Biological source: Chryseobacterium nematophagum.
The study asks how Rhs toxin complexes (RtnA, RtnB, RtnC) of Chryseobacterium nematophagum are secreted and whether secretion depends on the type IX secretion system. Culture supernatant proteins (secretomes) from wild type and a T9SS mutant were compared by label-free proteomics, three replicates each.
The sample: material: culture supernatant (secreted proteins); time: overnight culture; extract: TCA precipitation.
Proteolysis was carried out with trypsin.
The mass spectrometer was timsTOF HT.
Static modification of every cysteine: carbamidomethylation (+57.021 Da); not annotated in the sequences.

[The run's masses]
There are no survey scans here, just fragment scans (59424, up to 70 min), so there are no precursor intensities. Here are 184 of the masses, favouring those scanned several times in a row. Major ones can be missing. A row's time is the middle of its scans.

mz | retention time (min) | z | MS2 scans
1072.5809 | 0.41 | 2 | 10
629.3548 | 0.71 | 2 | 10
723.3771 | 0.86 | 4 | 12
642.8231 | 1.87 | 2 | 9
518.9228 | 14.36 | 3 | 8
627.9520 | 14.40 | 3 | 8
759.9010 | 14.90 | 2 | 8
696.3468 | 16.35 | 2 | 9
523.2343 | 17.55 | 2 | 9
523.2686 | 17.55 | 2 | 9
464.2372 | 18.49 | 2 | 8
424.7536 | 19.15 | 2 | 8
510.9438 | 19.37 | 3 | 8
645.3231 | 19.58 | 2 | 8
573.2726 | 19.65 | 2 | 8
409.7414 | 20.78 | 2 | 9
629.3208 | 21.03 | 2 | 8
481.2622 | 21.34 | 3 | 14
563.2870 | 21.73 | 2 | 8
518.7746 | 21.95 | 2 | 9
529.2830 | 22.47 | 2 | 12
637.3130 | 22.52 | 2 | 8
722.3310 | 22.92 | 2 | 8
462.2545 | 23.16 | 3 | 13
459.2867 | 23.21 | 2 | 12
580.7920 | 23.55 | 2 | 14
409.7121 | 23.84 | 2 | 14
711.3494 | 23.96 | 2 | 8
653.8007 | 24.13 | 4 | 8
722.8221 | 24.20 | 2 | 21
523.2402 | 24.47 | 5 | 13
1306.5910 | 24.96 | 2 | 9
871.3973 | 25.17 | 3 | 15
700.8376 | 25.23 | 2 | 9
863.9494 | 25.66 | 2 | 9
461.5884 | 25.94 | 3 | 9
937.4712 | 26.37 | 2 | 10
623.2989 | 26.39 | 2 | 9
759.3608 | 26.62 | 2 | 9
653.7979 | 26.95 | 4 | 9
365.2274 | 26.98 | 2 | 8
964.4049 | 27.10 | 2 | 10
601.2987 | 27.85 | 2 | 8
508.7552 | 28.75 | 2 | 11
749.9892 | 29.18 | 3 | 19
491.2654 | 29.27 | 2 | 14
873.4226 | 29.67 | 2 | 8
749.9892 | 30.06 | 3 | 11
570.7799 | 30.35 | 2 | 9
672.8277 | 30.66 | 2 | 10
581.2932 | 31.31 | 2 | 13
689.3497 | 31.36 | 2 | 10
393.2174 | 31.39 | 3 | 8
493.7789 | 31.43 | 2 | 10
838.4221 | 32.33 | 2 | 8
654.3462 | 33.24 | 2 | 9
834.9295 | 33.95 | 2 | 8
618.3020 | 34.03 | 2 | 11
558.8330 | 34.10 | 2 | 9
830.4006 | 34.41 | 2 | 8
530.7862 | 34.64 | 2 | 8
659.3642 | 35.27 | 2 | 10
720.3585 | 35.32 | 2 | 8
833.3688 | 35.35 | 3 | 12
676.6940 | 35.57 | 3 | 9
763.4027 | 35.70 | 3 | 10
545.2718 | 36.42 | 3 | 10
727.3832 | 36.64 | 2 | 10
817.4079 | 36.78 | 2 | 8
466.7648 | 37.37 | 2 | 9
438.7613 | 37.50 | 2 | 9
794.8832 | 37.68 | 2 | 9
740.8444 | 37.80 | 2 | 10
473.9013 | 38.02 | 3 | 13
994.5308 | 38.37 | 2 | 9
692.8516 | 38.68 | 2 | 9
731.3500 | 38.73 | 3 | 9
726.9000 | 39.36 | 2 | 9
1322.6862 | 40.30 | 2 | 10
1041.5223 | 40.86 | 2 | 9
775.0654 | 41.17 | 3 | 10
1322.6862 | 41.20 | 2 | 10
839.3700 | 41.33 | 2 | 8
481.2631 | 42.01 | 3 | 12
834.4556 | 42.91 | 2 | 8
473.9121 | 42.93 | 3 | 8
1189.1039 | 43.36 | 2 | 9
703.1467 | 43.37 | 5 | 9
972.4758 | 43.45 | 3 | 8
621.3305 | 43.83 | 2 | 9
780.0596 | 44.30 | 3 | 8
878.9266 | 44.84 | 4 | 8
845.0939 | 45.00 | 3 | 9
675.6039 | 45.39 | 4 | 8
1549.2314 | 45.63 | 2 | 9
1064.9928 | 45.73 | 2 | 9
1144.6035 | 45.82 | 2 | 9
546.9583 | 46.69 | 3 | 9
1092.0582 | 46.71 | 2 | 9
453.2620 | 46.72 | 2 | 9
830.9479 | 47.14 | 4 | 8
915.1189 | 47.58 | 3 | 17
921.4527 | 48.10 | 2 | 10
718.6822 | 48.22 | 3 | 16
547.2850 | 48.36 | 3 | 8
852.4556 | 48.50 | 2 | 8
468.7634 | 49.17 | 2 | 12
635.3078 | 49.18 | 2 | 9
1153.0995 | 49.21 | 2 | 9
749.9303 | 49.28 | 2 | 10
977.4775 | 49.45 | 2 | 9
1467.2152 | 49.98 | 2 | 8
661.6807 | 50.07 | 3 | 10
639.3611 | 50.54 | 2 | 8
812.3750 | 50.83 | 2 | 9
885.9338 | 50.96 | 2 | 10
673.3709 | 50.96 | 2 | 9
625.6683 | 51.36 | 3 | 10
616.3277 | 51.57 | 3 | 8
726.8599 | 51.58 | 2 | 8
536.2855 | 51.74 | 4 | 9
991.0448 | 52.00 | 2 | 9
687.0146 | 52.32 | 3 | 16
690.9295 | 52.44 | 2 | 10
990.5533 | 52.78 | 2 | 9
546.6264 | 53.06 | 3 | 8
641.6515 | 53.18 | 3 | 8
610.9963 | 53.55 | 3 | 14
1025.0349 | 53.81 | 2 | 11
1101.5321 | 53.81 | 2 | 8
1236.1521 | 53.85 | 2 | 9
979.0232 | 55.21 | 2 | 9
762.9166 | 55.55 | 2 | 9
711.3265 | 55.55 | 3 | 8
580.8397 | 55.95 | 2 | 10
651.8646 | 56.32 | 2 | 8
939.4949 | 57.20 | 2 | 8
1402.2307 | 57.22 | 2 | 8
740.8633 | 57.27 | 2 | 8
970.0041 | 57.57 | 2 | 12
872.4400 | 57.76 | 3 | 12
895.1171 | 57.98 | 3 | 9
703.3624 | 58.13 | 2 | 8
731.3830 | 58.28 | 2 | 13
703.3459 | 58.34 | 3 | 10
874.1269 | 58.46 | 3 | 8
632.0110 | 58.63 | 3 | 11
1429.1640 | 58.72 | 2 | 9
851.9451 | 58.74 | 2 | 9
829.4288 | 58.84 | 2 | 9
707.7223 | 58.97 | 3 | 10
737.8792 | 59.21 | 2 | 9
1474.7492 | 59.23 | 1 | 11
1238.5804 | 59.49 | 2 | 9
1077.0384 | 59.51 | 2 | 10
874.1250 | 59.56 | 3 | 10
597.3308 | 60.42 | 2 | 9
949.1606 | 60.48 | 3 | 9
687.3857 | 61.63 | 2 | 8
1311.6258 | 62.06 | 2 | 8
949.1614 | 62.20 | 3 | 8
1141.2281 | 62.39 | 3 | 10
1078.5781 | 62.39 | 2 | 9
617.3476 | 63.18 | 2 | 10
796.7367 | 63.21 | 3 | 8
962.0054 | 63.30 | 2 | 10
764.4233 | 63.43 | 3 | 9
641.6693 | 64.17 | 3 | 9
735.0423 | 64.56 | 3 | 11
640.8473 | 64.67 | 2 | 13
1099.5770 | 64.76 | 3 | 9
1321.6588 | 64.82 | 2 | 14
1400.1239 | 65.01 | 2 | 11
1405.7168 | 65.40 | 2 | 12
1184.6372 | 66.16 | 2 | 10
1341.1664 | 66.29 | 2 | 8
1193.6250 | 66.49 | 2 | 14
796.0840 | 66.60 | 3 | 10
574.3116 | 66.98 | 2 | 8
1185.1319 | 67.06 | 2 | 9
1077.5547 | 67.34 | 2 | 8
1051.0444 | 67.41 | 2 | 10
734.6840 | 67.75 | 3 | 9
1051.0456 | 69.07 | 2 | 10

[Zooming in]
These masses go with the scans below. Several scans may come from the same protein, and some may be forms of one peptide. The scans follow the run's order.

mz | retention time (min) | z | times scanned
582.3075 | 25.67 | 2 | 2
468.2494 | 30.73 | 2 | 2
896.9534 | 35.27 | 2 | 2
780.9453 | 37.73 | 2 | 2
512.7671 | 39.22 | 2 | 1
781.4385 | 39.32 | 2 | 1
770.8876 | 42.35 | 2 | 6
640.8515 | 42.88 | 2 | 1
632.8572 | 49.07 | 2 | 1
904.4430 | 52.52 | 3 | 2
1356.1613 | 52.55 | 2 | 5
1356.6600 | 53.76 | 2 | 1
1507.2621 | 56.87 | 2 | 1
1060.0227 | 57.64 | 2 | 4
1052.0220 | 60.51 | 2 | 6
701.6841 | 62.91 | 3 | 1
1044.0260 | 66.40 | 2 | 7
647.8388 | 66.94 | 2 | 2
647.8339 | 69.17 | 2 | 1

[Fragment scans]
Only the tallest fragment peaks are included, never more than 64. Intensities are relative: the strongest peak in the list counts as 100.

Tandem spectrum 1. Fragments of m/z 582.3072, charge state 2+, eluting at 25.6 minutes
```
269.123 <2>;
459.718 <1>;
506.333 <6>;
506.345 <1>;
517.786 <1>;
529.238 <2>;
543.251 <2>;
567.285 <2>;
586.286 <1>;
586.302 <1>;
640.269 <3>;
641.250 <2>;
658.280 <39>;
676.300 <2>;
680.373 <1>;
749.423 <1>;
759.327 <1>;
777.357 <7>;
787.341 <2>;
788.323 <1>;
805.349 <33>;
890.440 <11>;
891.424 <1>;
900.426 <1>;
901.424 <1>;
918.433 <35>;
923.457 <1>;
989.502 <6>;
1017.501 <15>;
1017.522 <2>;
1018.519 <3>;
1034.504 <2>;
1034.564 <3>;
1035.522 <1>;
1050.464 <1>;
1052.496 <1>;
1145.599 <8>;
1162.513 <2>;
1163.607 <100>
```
Peak labels:
269.123 b2-NH3+
459.718 b7++
506.333 y4+
517.786 y8++
529.238 internal REQD
543.251 b4+
640.269 b5-H2O+
641.250 b5-NH3+
658.280 b5+
749.423 y6+
777.357 a6+
787.341 b6-H2O+
788.323 b6-NH3+
805.349 b6+
890.440 a7+
900.426 b7-H2O+
918.433 b7+
989.502 a8+
1017.501 b8+
1034.564 y8+
1163.607 parent+
Possible peptides:
1. EREQDFLVK, probability 99%

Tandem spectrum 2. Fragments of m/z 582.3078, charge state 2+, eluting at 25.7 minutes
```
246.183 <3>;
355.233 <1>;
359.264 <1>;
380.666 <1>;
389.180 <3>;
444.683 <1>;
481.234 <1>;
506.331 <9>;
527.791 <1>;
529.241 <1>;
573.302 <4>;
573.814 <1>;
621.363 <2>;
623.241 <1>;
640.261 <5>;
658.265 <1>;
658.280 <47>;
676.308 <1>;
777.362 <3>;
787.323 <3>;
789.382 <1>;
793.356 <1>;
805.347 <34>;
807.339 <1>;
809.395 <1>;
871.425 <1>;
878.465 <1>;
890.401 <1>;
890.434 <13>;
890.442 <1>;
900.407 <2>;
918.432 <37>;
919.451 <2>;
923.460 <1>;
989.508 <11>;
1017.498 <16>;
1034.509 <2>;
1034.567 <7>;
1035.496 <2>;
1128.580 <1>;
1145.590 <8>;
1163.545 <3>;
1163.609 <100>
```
The same precursor as scan 1 and at about the same time. The peaks in common include that scan's b5+, b6+, b7+, b8+, y4+ and y8+.
Peak labels:
246.183 y2+
359.264 y3+
506.331 y4+
529.241 internal REQD
573.302 parent-H2O++
621.363 y5+
640.261 b5-H2O+
658.280 b5+
805.347 b6+
878.465 y7+
890.434 a7+
900.407 b7-H2O+
918.432 b7+
989.508 a8+
1017.498 b8+
1034.567 y8+
1163.609 parent+
Possible peptides:
1. EREQDFLVK, probability 99%

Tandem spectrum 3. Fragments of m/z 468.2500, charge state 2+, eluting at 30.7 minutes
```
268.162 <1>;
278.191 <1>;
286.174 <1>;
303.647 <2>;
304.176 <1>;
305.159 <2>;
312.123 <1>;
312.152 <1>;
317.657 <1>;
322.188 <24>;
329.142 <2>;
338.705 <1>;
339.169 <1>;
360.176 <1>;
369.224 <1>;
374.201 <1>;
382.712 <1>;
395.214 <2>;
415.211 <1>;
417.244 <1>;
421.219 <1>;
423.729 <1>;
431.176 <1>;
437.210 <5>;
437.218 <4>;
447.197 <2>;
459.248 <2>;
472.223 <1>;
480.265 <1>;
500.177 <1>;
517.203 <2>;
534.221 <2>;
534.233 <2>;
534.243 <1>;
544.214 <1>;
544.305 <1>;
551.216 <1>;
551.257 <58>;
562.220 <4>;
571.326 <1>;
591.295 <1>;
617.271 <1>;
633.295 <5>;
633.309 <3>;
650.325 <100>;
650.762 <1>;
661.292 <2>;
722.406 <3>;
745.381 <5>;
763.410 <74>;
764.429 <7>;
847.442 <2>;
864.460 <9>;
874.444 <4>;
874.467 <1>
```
Peak labels:
286.174 b3+
304.176 y2-H2O+
305.159 y2-NH3+
322.188 y2+
423.729 y7-H2O++
437.218 y3+
459.248 parent-H2O++
534.233 y4-NH3+
551.257 y4+
633.295 y5-NH3+
650.325 y5+
763.410 y6+
864.460 y7+
Possible peptides:
1. ATLVNDFR, probability 99%

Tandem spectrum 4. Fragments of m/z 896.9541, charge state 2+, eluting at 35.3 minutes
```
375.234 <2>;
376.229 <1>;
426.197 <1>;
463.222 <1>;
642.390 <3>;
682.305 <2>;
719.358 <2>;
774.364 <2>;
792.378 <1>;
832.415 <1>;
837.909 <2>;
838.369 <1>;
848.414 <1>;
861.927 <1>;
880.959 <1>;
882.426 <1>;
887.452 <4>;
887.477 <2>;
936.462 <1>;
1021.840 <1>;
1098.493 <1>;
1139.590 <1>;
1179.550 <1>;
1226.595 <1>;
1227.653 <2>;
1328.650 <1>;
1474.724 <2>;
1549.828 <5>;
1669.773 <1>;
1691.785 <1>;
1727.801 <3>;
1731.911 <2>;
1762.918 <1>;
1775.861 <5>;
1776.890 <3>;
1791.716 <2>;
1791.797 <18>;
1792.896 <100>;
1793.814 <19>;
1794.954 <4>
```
Peak labels:
719.358 y6+
832.415 y14++
882.426 y7+
1098.493 y9+
1226.595 y10+
1549.828 y13+
1792.896 parent+
Possible peptides:
1. ENPLLKDTYNTIDEK, probability 90%

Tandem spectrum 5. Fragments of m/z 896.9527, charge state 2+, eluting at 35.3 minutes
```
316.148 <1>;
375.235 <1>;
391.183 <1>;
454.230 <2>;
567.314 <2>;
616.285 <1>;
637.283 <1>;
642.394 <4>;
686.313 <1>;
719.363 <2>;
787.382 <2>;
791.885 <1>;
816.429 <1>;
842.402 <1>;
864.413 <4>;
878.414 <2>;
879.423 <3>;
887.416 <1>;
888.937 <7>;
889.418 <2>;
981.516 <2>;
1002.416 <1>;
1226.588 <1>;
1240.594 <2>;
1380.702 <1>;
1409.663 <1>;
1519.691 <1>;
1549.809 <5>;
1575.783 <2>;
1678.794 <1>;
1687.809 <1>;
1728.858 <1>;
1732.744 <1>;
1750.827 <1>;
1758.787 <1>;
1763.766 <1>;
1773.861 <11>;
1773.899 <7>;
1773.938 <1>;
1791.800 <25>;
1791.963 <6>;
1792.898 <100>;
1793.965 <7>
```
Same precursor as scan 4 and at about the same time. Recurring here: scan 4's y6+, y10+ and y13+.
Peak labels:
391.183 y3+
454.230 b4+
567.314 b5+
719.363 y6+
864.413 y7-H2O+
1226.588 y10+
1549.809 y13+
1792.898 parent+
Possible peptides:
1. ENPLLKDTYNTIDEK, probability 90%

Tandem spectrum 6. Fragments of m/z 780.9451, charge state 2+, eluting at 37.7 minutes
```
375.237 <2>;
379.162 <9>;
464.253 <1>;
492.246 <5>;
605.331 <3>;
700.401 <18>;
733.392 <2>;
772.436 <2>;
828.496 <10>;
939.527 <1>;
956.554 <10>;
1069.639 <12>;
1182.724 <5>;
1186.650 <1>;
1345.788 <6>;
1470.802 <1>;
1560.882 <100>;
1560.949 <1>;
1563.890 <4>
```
Peak labels:
375.237 y3+
379.162 b3+
464.253 a4+
492.246 b4+
605.331 b5+
700.401 y6+
733.392 b6+
772.436 parent-NH3++
828.496 y7+
939.527 y8-NH3+
956.554 y8+
1069.639 y9+
1182.724 y10+
1186.650 b10+
1345.788 y11+
1560.882 parent+
Possible peptides:
1. TNYILQKPLDLSR, probability 99%

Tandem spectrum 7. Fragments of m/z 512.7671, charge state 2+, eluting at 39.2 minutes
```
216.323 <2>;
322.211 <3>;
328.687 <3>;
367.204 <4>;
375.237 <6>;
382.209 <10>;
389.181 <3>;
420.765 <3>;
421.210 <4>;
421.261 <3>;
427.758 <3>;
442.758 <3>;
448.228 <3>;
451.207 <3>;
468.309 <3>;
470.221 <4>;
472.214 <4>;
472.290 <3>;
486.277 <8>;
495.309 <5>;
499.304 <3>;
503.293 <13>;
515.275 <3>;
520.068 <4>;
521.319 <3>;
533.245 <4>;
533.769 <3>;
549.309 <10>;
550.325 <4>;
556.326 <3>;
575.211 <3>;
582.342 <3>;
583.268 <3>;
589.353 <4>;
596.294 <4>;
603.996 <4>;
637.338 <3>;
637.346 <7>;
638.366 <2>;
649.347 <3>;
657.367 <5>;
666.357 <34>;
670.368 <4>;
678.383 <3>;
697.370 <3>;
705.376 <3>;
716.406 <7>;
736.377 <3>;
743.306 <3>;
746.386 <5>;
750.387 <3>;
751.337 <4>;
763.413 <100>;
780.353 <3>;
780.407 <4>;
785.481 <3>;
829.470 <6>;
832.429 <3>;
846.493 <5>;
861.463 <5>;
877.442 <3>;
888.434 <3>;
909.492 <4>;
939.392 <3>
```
Peak labels:
375.237 y3+
382.209 y6++
389.181 internal PYQ
503.293 y4+
666.357 y5+
746.386 y6-NH3+
751.337 b6+
763.413 y6+
877.442 y7+
Possible peptides:
1. FNPYQTVR, probability 99%

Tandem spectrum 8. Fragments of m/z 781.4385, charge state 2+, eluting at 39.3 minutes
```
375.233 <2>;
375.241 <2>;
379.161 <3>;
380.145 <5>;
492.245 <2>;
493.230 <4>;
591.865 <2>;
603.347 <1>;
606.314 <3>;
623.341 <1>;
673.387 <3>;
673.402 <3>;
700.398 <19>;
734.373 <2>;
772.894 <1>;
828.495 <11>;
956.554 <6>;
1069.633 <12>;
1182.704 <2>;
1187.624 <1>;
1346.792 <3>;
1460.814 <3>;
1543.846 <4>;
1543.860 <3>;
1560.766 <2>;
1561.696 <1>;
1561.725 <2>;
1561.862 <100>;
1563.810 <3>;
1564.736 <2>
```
Compared with scan 6, this peptide measures about 0.99 Da heavier. Shared peaks include scan 6's y3+, y6+, y7+, y8+ and y9+. Shifted by that mass: that scan's b3+ to 380.145, b4+ to 493.230, b5+ to 606.314, b6+ to 734.373, b10+ to 1187.624.
Peak labels:
375.233 y3+
380.145 b3+
493.230 b4+
591.865 y10++
603.347 y5+
606.314 b5+
673.402 y11++
700.398 y6+
734.373 b6+
828.495 y7+
956.554 y8+
1069.633 y9+
1187.624 b10+
1460.814 y12+
1561.862 parent+
Possible peptides:
1. TN(deam)YILQKPLDLSR, probability 98%

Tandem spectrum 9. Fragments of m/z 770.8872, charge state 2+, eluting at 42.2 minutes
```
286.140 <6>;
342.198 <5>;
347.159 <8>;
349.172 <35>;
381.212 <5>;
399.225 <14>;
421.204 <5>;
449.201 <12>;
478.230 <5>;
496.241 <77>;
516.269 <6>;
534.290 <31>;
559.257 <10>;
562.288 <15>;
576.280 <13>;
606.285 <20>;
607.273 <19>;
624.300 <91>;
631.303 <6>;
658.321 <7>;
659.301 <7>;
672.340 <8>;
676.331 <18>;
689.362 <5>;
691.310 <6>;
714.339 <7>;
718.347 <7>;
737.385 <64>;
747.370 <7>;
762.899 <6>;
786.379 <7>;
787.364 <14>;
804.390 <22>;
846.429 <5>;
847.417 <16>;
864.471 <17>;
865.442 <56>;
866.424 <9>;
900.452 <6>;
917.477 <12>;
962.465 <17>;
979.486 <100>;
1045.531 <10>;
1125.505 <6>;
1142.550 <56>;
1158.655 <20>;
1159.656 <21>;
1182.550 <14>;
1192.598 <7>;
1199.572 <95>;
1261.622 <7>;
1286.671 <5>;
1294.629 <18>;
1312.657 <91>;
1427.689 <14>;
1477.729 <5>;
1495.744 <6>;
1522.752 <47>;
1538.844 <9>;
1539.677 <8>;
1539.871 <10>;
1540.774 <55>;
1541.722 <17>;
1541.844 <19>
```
Peak labels:
286.140 internal DLG
349.172 y3+
381.212 b4-H2O+
399.225 b4+
449.201 internal DLGY
478.230 y4-H2O+
496.241 y4+
534.290 a5+
562.288 b5+
606.285 y5-H2O+
607.273 y5-NH3+
624.300 y5+
658.321 b6-H2O+
659.301 b6-NH3+
676.331 b6+
714.339 y12++
737.385 y6+
786.379 b7-H2O+
787.364 b7-NH3+
804.390 b7+
865.442 y7+
900.452 b8-NH3+
917.477 b8+
962.465 y8-NH3+
979.486 y8+
1045.531 b9+
1142.550 y9+
1182.550 y10-NH3+
1192.598 b10+
1199.572 y10+
1261.622 b11-H2O+
1312.657 y11+
1427.689 y12+
1540.774 parent+
Possible peptides:
1. LDLGYNQIQFSDK, probability 99%

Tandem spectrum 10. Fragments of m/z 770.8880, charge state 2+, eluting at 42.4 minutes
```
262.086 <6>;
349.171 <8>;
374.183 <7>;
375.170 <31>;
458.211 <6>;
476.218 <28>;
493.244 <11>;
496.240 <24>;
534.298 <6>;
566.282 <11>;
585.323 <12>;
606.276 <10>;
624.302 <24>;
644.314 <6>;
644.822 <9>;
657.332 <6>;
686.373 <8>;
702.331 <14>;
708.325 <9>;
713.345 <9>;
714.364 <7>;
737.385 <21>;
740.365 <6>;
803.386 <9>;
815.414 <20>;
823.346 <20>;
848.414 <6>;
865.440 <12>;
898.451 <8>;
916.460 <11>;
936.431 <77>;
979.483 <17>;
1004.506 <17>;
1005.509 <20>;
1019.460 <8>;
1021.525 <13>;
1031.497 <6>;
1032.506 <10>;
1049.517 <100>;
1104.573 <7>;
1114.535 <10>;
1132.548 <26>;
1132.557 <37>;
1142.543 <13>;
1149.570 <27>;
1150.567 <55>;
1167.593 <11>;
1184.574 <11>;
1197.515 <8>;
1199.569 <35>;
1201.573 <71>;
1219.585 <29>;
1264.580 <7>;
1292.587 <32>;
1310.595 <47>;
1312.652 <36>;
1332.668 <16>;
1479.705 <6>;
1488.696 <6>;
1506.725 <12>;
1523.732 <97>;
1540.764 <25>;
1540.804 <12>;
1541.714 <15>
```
Same precursor as scan 9 and at about the same time. Shared peaks include scan 9's y4+, y5+, y6+, y7+, y8+, y9+, y10+ and y11+.
Peak labels:
349.171 y3+
496.240 y4+
624.302 y5+
737.385 y6+
848.414 y7-NH3+
865.440 y7+
979.483 y8+
1142.543 y9+
1199.569 y10+
1312.652 y11+
1540.764 parent+
Possible peptides:
1. LDLGYNQIQFSDK, probability 99%

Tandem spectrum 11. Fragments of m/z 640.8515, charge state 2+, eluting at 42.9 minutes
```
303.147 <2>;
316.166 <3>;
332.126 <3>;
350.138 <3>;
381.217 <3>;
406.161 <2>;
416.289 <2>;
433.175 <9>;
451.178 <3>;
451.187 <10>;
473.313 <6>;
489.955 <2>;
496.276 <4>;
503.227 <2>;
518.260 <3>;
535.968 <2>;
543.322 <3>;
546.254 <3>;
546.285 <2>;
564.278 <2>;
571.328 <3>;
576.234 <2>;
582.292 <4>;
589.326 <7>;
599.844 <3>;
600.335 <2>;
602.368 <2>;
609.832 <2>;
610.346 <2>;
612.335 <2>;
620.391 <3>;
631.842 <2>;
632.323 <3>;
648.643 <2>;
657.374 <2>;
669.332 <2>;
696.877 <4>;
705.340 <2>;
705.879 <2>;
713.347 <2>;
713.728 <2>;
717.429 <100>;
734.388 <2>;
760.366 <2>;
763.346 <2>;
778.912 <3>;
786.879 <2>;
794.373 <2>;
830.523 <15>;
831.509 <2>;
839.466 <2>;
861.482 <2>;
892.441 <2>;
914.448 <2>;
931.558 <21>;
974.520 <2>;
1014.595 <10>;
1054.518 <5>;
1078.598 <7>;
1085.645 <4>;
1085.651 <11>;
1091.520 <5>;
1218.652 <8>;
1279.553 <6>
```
Peak labels:
332.126 b3-H2O+
350.138 b3+
416.289 y4+
433.175 b4-H2O+
451.187 b4+
473.313 y5+
546.254 b5-H2O+
564.278 b5+
571.328 internal PFGVGL
631.842 parent-H2O++
717.429 y7+
830.523 y8+
931.558 y9+
1014.595 y10-CH4SO+
1078.598 y10+
Possible peptides:
1. TTM(ox)TIPFGVGLK, probability 99%

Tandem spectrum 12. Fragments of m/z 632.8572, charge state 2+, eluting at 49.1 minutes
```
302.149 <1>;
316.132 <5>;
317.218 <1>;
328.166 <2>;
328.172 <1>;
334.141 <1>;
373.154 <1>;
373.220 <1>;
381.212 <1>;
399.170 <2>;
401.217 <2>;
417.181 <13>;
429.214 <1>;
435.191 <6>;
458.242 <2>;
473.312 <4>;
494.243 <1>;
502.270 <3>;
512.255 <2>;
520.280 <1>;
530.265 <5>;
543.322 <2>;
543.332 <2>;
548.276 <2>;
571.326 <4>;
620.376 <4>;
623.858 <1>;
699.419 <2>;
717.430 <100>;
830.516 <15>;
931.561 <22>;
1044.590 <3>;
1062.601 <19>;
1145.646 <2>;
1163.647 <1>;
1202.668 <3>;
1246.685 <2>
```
Relative to scan 11, this peptide measures about 15.99 Da lighter. The peaks in common include scan 11's y5+, y7+, y8+ and y9+. Shifted by that mass: that scan's b3+ to 334.141, b4+ to 435.191, b5+ to 548.276, y10+ to 1062.601.
Peak labels:
302.149 internal PFG
316.132 b3-H2O+
317.218 y3+
334.141 b3+
401.217 internal PFGV
417.181 b4-H2O+
435.191 b4+
458.242 internal PFGVG
473.312 y5+
520.280 a5+
530.265 b5-H2O+
548.276 b5+
571.326 internal PFGVGL
620.376 y6+
717.430 y7+
830.516 y8+
931.561 y9+
1044.590 y10-H2O+
1062.601 y10+
1145.646 y11-H2O+
1163.647 y11+
Possible peptides:
1. TTMTIPFGVGLK, probability 99%

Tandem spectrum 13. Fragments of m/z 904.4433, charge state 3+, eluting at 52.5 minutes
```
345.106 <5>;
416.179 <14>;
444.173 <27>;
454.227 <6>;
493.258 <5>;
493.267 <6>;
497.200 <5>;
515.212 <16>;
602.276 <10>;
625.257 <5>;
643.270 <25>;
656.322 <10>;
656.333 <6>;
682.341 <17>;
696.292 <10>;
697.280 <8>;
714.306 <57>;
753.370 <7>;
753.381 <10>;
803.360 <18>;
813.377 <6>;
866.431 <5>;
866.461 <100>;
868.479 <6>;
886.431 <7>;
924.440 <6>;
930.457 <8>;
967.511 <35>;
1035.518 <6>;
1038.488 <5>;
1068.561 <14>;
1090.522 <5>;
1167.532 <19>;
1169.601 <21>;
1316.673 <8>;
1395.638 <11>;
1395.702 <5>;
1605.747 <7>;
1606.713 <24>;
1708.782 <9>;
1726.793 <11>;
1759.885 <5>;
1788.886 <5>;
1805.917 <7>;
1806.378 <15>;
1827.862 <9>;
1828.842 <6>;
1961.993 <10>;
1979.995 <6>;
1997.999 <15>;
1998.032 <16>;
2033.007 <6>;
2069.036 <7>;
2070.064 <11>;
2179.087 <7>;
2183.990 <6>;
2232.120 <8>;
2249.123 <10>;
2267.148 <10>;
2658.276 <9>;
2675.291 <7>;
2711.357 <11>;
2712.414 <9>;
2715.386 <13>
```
Peak labels:
345.106 b4+
416.179 a5+
444.173 b5+
454.227 internal PINE
493.258 y5+
497.200 b6-H2O+
515.212 b6+
625.257 b7-H2O+
643.270 b7+
656.322 y6+
682.341 internal PINELD
696.292 b8-H2O+
697.280 b8-NH3+
714.306 b8+
866.461 y8+
924.440 b10+
967.511 y9+
1038.488 b11+
1068.561 y10+
1090.522 y20-NH3++
1167.532 b12+
1169.601 y11+
1316.673 y12+
1395.638 b14+
1726.793 b17-H2O+
1827.862 b18-H2O+
1828.842 b18-NH3+
1979.995 y18-H2O+
1997.999 y18+
2069.036 y19+
2179.087 y20-H2O+
Possible peptides:
1. DGDGVAQAPINELDFTTTPIYSTGTK, probability 99%

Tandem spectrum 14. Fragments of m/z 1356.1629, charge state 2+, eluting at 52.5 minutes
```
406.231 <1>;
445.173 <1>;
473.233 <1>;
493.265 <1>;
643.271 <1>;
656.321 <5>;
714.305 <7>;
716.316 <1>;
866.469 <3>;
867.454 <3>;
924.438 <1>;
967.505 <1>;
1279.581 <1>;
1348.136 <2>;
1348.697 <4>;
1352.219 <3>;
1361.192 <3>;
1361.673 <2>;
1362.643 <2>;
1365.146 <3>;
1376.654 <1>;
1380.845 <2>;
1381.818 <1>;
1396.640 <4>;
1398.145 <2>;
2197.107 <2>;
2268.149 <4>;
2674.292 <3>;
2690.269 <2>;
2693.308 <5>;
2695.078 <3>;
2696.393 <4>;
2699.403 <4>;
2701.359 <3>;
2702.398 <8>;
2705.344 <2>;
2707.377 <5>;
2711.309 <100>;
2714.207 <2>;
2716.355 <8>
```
The same neutral mass as scan 13, in a different charge state and at about the same time. Shared peaks include that scan's b7+, b8+, b10+, y5+, y6+, y8+ and y9+.
Peak labels:
406.231 y4+
493.265 y5+
643.271 b7+
656.321 y6+
714.305 b8+
866.469 y8+
924.438 b10+
967.505 y9+
2197.107 y20+
2268.149 y21+
2711.309 parent+
Possible peptides:
1. DGDGVAQAPINELDFTTTPIYSTGTK, probability 90%

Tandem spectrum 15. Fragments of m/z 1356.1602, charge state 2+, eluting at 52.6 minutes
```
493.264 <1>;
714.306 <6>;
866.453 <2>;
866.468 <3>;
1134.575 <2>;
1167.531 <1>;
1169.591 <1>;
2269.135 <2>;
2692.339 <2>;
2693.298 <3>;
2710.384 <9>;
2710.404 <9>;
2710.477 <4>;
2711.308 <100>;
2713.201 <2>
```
Same neutral mass as scan 13, in a different charge state and at about the same time. The peaks in common include scan 13's b8+, b12+, y5+ and y8+.
Peak labels:
493.264 y5+
714.306 b8+
866.468 y8+
1134.575 y21++
1167.531 b12+
2711.308 parent+
Possible peptides:
1. DGDGVAQAPINELDFTTTPIYSTGTK, probability 60%

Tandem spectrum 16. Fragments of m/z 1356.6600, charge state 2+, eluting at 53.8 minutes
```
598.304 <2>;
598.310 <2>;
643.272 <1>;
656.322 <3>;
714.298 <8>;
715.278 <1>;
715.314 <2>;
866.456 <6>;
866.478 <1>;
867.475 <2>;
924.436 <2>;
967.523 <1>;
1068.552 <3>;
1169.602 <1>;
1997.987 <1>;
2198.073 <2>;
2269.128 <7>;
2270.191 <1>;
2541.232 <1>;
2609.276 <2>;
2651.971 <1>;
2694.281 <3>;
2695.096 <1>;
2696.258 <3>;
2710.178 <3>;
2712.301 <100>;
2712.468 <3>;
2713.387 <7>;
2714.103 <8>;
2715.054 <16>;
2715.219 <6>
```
Peak labels:
643.272 b7+
656.322 y6+
714.298 b8+
866.456 y8+
924.436 b10+
1068.552 y10+
1169.602 y11+
1997.987 y18+
Possible peptides:
1. DGDGVAQAPINELDFTTTPIYSTGTK selected as M+1, probability 60%
2. DGDGVAQAPIN(deam)ELDFTTTPIYSTGTK, probability 25%

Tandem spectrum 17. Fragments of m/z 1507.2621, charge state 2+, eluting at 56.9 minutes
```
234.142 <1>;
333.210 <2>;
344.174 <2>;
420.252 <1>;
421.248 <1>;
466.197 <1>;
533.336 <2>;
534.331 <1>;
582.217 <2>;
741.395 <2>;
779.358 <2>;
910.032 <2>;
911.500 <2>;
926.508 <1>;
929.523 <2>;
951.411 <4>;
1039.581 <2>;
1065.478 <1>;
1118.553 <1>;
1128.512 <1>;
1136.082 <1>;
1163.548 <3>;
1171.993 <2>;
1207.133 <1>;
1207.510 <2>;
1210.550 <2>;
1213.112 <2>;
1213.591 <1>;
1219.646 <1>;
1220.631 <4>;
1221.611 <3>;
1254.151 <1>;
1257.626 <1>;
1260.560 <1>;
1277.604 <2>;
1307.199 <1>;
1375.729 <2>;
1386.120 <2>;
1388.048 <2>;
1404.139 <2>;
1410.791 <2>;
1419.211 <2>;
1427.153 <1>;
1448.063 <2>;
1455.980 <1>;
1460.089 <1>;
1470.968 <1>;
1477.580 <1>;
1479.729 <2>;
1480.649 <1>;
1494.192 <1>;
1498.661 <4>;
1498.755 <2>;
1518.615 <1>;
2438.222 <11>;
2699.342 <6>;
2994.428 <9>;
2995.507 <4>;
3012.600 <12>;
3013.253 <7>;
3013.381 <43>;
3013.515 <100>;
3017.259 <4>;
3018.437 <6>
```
Peak labels:
234.142 y2+
333.210 y3+
420.252 y4+
533.336 y5+
779.358 b7+
911.500 y9+
951.411 b9+
1163.548 b11+
1260.560 b12-NH3+
1277.604 b12+
2699.342 y27+
Possible peptides:
1. DVVSTYNGDIVNPATGGSLLQSGAYLSVSK selected as M+1, probability 85%

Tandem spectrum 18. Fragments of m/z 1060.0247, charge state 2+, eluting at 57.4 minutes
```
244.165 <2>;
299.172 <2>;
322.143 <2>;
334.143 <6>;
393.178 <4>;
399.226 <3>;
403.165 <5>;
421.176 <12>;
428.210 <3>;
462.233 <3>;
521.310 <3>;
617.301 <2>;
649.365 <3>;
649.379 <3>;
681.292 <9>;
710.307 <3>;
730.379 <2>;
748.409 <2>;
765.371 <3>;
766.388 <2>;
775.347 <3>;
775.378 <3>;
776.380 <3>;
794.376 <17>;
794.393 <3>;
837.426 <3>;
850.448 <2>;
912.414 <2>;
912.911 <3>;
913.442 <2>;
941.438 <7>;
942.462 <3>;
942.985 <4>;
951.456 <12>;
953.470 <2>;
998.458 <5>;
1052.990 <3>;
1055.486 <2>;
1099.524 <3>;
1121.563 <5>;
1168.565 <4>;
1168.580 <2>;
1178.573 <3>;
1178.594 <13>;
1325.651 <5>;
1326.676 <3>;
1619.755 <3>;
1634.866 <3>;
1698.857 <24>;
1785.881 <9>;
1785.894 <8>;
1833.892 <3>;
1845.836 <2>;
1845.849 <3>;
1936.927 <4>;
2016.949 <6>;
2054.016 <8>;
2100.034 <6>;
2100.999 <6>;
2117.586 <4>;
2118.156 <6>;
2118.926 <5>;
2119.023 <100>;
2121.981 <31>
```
Peak labels:
244.165 y2+
334.143 b3+
393.178 a4+
403.165 b4-H2O+
421.176 b4+
681.292 b6+
730.379 b7-CH4SO+
776.380 b7-H2O+
794.376 b7+
837.426 y7+
941.438 b8+
942.985 y18++
951.456 y9+
998.458 b9+
1055.486 b10+
1121.563 y11+
1168.565 b11+
1178.594 y12+
1325.651 y13+
1634.866 y16-CH4SO+
1698.857 y16+
1785.894 y17+
2119.023 parent+
Possible peptides:
1. SM(ox)VSPYIFGGIGGLM(ox)FDAPK, probability 99%

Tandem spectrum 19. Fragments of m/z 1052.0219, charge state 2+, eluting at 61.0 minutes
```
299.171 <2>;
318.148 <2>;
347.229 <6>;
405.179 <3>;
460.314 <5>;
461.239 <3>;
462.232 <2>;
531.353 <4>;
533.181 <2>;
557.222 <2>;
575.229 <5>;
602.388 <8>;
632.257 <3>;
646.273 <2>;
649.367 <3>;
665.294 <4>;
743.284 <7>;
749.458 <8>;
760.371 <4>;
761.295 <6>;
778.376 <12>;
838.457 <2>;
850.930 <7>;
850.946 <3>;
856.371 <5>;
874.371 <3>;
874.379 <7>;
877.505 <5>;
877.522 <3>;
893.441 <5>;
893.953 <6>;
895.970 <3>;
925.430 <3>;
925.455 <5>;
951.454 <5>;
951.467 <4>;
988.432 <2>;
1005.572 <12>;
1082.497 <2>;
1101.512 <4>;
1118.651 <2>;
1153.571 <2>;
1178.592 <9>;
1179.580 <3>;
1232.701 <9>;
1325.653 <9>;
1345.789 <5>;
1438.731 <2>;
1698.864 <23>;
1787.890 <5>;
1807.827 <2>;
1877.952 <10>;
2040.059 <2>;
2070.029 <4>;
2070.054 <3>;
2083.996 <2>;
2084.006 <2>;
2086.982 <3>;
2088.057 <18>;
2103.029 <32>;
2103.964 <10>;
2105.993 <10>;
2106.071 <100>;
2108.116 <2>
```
Against scan 18, the neutral mass is about 16.01 Da lighter. Recurring here: that scan's y9+, y12+, y13+ and y16+. Shifted by that mass: that scan's b4+ to 405.179, b6+ to 665.294, b7+ to 778.376.
Peak labels:
318.148 b3+
405.179 b4+
665.294 b6+
760.371 b7-H2O+
778.376 b7+
893.441 y17++
925.455 b8+
951.467 y9+
1178.592 y12+
1325.653 y13+
1438.731 y14+
1698.864 y16+
2103.029 parent+
Possible peptides:
1. SMVSPYIFGGIGGLM(ox)FDAPK, probability 90%

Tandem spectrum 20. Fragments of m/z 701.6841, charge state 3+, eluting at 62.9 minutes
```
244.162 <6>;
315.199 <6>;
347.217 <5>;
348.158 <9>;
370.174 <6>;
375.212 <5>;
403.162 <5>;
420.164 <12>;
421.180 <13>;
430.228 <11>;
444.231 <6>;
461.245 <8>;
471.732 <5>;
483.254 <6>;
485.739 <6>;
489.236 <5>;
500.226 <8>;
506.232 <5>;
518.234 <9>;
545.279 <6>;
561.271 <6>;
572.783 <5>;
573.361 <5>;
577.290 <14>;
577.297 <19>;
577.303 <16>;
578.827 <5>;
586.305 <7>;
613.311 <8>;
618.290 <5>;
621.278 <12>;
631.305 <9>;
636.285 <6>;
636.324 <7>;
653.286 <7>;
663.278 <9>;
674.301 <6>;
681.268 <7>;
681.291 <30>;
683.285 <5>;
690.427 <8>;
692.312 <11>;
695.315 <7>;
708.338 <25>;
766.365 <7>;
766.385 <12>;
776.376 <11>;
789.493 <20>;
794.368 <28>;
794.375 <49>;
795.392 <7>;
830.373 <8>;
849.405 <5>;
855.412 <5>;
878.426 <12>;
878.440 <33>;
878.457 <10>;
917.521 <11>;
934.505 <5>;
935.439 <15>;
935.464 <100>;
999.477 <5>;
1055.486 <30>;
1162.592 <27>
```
Against scan 18, this peptide measures about 16.00 Da lighter. The peaks in common include scan 18's b6+, b7+, b10+ and y2+. Moved by the same mass: scan 18's y9+ to 935.464, y12+ to 1162.592.
Peak labels:
244.162 y2+
315.199 y3+
348.158 internal SPY
403.162 b4-H2O+
430.228 y4+
577.297 y5+
663.278 b6-H2O+
681.291 b6+
708.338 y6+
766.385 a7+
794.375 b7+
878.440 y8+
935.464 y9+
1055.486 b10+
1162.592 y12+
Possible peptides:
1. SM(ox)VSPYIFGGIGGLMFDAPK, probability 99%

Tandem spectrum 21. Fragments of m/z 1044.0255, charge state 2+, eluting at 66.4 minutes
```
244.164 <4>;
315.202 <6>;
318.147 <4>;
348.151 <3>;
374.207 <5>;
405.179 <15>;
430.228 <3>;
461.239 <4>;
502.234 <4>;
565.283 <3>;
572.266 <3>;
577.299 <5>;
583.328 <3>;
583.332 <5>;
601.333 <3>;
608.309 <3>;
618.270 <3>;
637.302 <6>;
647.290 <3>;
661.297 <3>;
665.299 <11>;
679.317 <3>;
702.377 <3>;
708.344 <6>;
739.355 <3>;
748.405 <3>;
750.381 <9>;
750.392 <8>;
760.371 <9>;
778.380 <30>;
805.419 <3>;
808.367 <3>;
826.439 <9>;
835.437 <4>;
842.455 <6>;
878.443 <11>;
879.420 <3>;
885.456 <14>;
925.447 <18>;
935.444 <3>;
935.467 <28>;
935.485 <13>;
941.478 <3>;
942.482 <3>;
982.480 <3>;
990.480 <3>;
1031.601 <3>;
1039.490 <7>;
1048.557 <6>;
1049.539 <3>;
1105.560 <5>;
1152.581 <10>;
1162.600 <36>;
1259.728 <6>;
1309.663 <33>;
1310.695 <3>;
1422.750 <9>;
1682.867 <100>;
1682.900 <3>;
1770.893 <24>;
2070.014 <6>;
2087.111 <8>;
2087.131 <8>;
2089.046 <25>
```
Relative to scan 19, this peptide measures about 15.99 Da lighter. Recurring here: scan 19's b3+, b4+, b6+, b7+ and b8+. Shifted by that mass: that scan's y9+ to 935.467, y12+ to 1162.600, y13+ to 1309.663, y14+ to 1422.750, y16+ to 1682.867.
Peak labels:
244.164 y2+
315.202 y3+
318.147 b3+
374.207 internal PYI
405.179 b4+
430.228 y4+
461.239 internal SPYI
502.234 b5+
577.299 y5+
637.302 a6+
647.290 b6-H2O+
665.299 b6+
708.344 y6+
750.392 a7+
760.371 b7-H2O+
778.380 b7+
878.443 y8+
885.456 y17++
925.447 b8+
935.467 y9+
982.480 b9+
1039.490 b10+
1048.557 y10+
1105.560 y11+
1152.581 b11+
1162.600 y12+
1309.663 y13+
1422.750 y14+
1682.867 y16+
Possible peptides:
1. SMVSPYIFGGIGGLMFDAPK, probability 99%

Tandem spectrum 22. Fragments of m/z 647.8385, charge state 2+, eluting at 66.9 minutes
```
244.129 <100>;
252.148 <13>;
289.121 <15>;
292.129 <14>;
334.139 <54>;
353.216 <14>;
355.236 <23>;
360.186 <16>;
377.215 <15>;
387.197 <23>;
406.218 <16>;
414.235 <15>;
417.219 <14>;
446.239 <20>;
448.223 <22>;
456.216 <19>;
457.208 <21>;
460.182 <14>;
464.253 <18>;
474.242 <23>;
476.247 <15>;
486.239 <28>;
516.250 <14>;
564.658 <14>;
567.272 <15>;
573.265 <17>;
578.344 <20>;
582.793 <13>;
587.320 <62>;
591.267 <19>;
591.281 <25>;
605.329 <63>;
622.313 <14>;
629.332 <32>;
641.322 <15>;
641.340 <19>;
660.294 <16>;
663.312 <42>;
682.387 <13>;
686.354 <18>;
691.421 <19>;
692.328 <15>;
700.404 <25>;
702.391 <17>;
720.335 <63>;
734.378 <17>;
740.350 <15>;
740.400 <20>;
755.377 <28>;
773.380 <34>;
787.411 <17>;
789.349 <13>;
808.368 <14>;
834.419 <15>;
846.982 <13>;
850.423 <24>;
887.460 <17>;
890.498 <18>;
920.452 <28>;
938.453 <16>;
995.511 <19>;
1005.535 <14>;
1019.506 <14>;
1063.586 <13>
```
Peak labels:
244.129 b2+
417.219 y7-H2O++
720.335 y6-H2O+
740.400 b7-H2O+
887.460 b8+
920.452 y8-H2O+
938.453 y8+
Possible peptides:
1. DKISINSEFNK, probability 90%

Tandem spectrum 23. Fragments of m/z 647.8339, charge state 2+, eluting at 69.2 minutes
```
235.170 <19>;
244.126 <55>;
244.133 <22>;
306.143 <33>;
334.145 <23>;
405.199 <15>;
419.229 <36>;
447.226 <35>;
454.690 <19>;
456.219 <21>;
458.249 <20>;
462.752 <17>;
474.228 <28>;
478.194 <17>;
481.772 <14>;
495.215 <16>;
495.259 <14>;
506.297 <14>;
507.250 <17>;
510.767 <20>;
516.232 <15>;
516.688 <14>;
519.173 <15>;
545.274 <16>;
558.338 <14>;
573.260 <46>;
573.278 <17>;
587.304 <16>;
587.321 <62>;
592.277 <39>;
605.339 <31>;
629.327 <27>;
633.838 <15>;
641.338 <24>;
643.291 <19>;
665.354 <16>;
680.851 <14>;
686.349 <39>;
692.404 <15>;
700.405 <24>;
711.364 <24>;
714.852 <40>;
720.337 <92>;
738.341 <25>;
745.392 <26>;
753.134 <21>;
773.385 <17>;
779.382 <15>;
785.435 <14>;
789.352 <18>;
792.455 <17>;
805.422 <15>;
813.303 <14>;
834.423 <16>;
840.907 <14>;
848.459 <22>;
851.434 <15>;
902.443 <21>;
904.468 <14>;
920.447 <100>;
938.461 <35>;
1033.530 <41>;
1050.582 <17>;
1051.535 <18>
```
Peak labels:
244.126 b2+
478.194 internal NSEF
720.337 y6-H2O+
738.341 y6+
851.434 y7+
920.447 y8-H2O+
938.461 y8+
1033.530 y9-H2O+
1051.535 y9+
Possible peptides:
1. DKISINSEFNK, probability 90%

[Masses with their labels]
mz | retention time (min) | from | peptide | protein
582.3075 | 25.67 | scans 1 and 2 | EREQDFLVK | DUF6089 domain-containing protein (A0A3M7LG67)
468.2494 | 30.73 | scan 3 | ATLVNDFR | DUF6089 domain-containing protein (A0A3M7LG67)
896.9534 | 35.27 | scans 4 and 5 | ENPLLKDTYNTIDEK | DUF349 domain-containing protein (A0A3M7LDW2)
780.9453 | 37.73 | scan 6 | TNYILQKPLDLSR | DUF6089 domain-containing protein (A0A3M7LG67)
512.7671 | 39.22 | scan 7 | FNPYQTVR | DUF6089 domain-containing protein (A0A3M7LG67)
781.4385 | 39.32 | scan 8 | TN(deam)YILQKPLDLSR | DUF6089 domain-containing protein (A0A3M7LG67)
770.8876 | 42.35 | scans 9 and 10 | LDLGYNQIQFSDK | DUF6089 domain-containing protein (A0A3M7LG67)
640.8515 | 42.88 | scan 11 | TTM(ox)TIPFGVGLK | DUF6089 domain-containing protein (A0A3M7LG67)
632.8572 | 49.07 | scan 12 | TTMTIPFGVGLK | DUF6089 domain-containing protein (A0A3M7LG67)
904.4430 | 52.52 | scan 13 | DGDGVAQAPINELDFTTTPIYSTGTK | DUF6089 domain-containing protein (A0A3M7LG67)
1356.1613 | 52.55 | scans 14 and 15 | DGDGVAQAPINELDFTTTPIYSTGTK | DUF6089 domain-containing protein (A0A3M7LG67)
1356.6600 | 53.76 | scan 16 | DGDGVAQAPINELDFTTTPIYSTGTK selected as M+1 (uncertain) | DUF6089 domain-containing protein (A0A3M7LG67)
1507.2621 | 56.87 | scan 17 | DVVSTYNGDIVNPATGGSLLQSGAYLSVSK selected as M+1 | DUF6089 domain-containing protein (A0A3M7LG67)
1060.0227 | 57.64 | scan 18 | SM(ox)VSPYIFGGIGGLM(ox)FDAPK | DUF6089 domain-containing protein (A0A3M7LG67)
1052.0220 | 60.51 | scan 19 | SMVSPYIFGGIGGLM(ox)FDAPK | DUF6089 domain-containing protein (A0A3M7LG67)
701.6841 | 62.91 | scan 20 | SM(ox)VSPYIFGGIGGLMFDAPK | DUF6089 domain-containing protein (A0A3M7LG67)
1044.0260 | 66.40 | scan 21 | SMVSPYIFGGIGGLMFDAPK | DUF6089 domain-containing protein (A0A3M7LG67)
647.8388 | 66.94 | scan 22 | DKISINSEFNK | DUF349 domain-containing protein (A0A3M7LDW2)
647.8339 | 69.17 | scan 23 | DKISINSEFNK | DUF349 domain-containing protein (A0A3M7LDW2)

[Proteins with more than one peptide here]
- Scans 1, 2, 3, 6, 7, 8, 9, 10, 11, 12, 13, 14, 16, 17, 18, 19, 20 and 21: 9 peptides of DUF6089 domain-containing protein (D1632_00630, A0A3M7LG67). These scans cover residues 42-54, 72-92, 130-157, 159-196 and 228-266 of its 297 residues. Scan 15 may belong here too.
- Scans 4, 5, 22 and 23: 2 peptides of DUF349 domain-containing protein (D1632_05315, A0A3M7LDW2). These scans cover residues 500-510 and 570-584 of its 602 residues.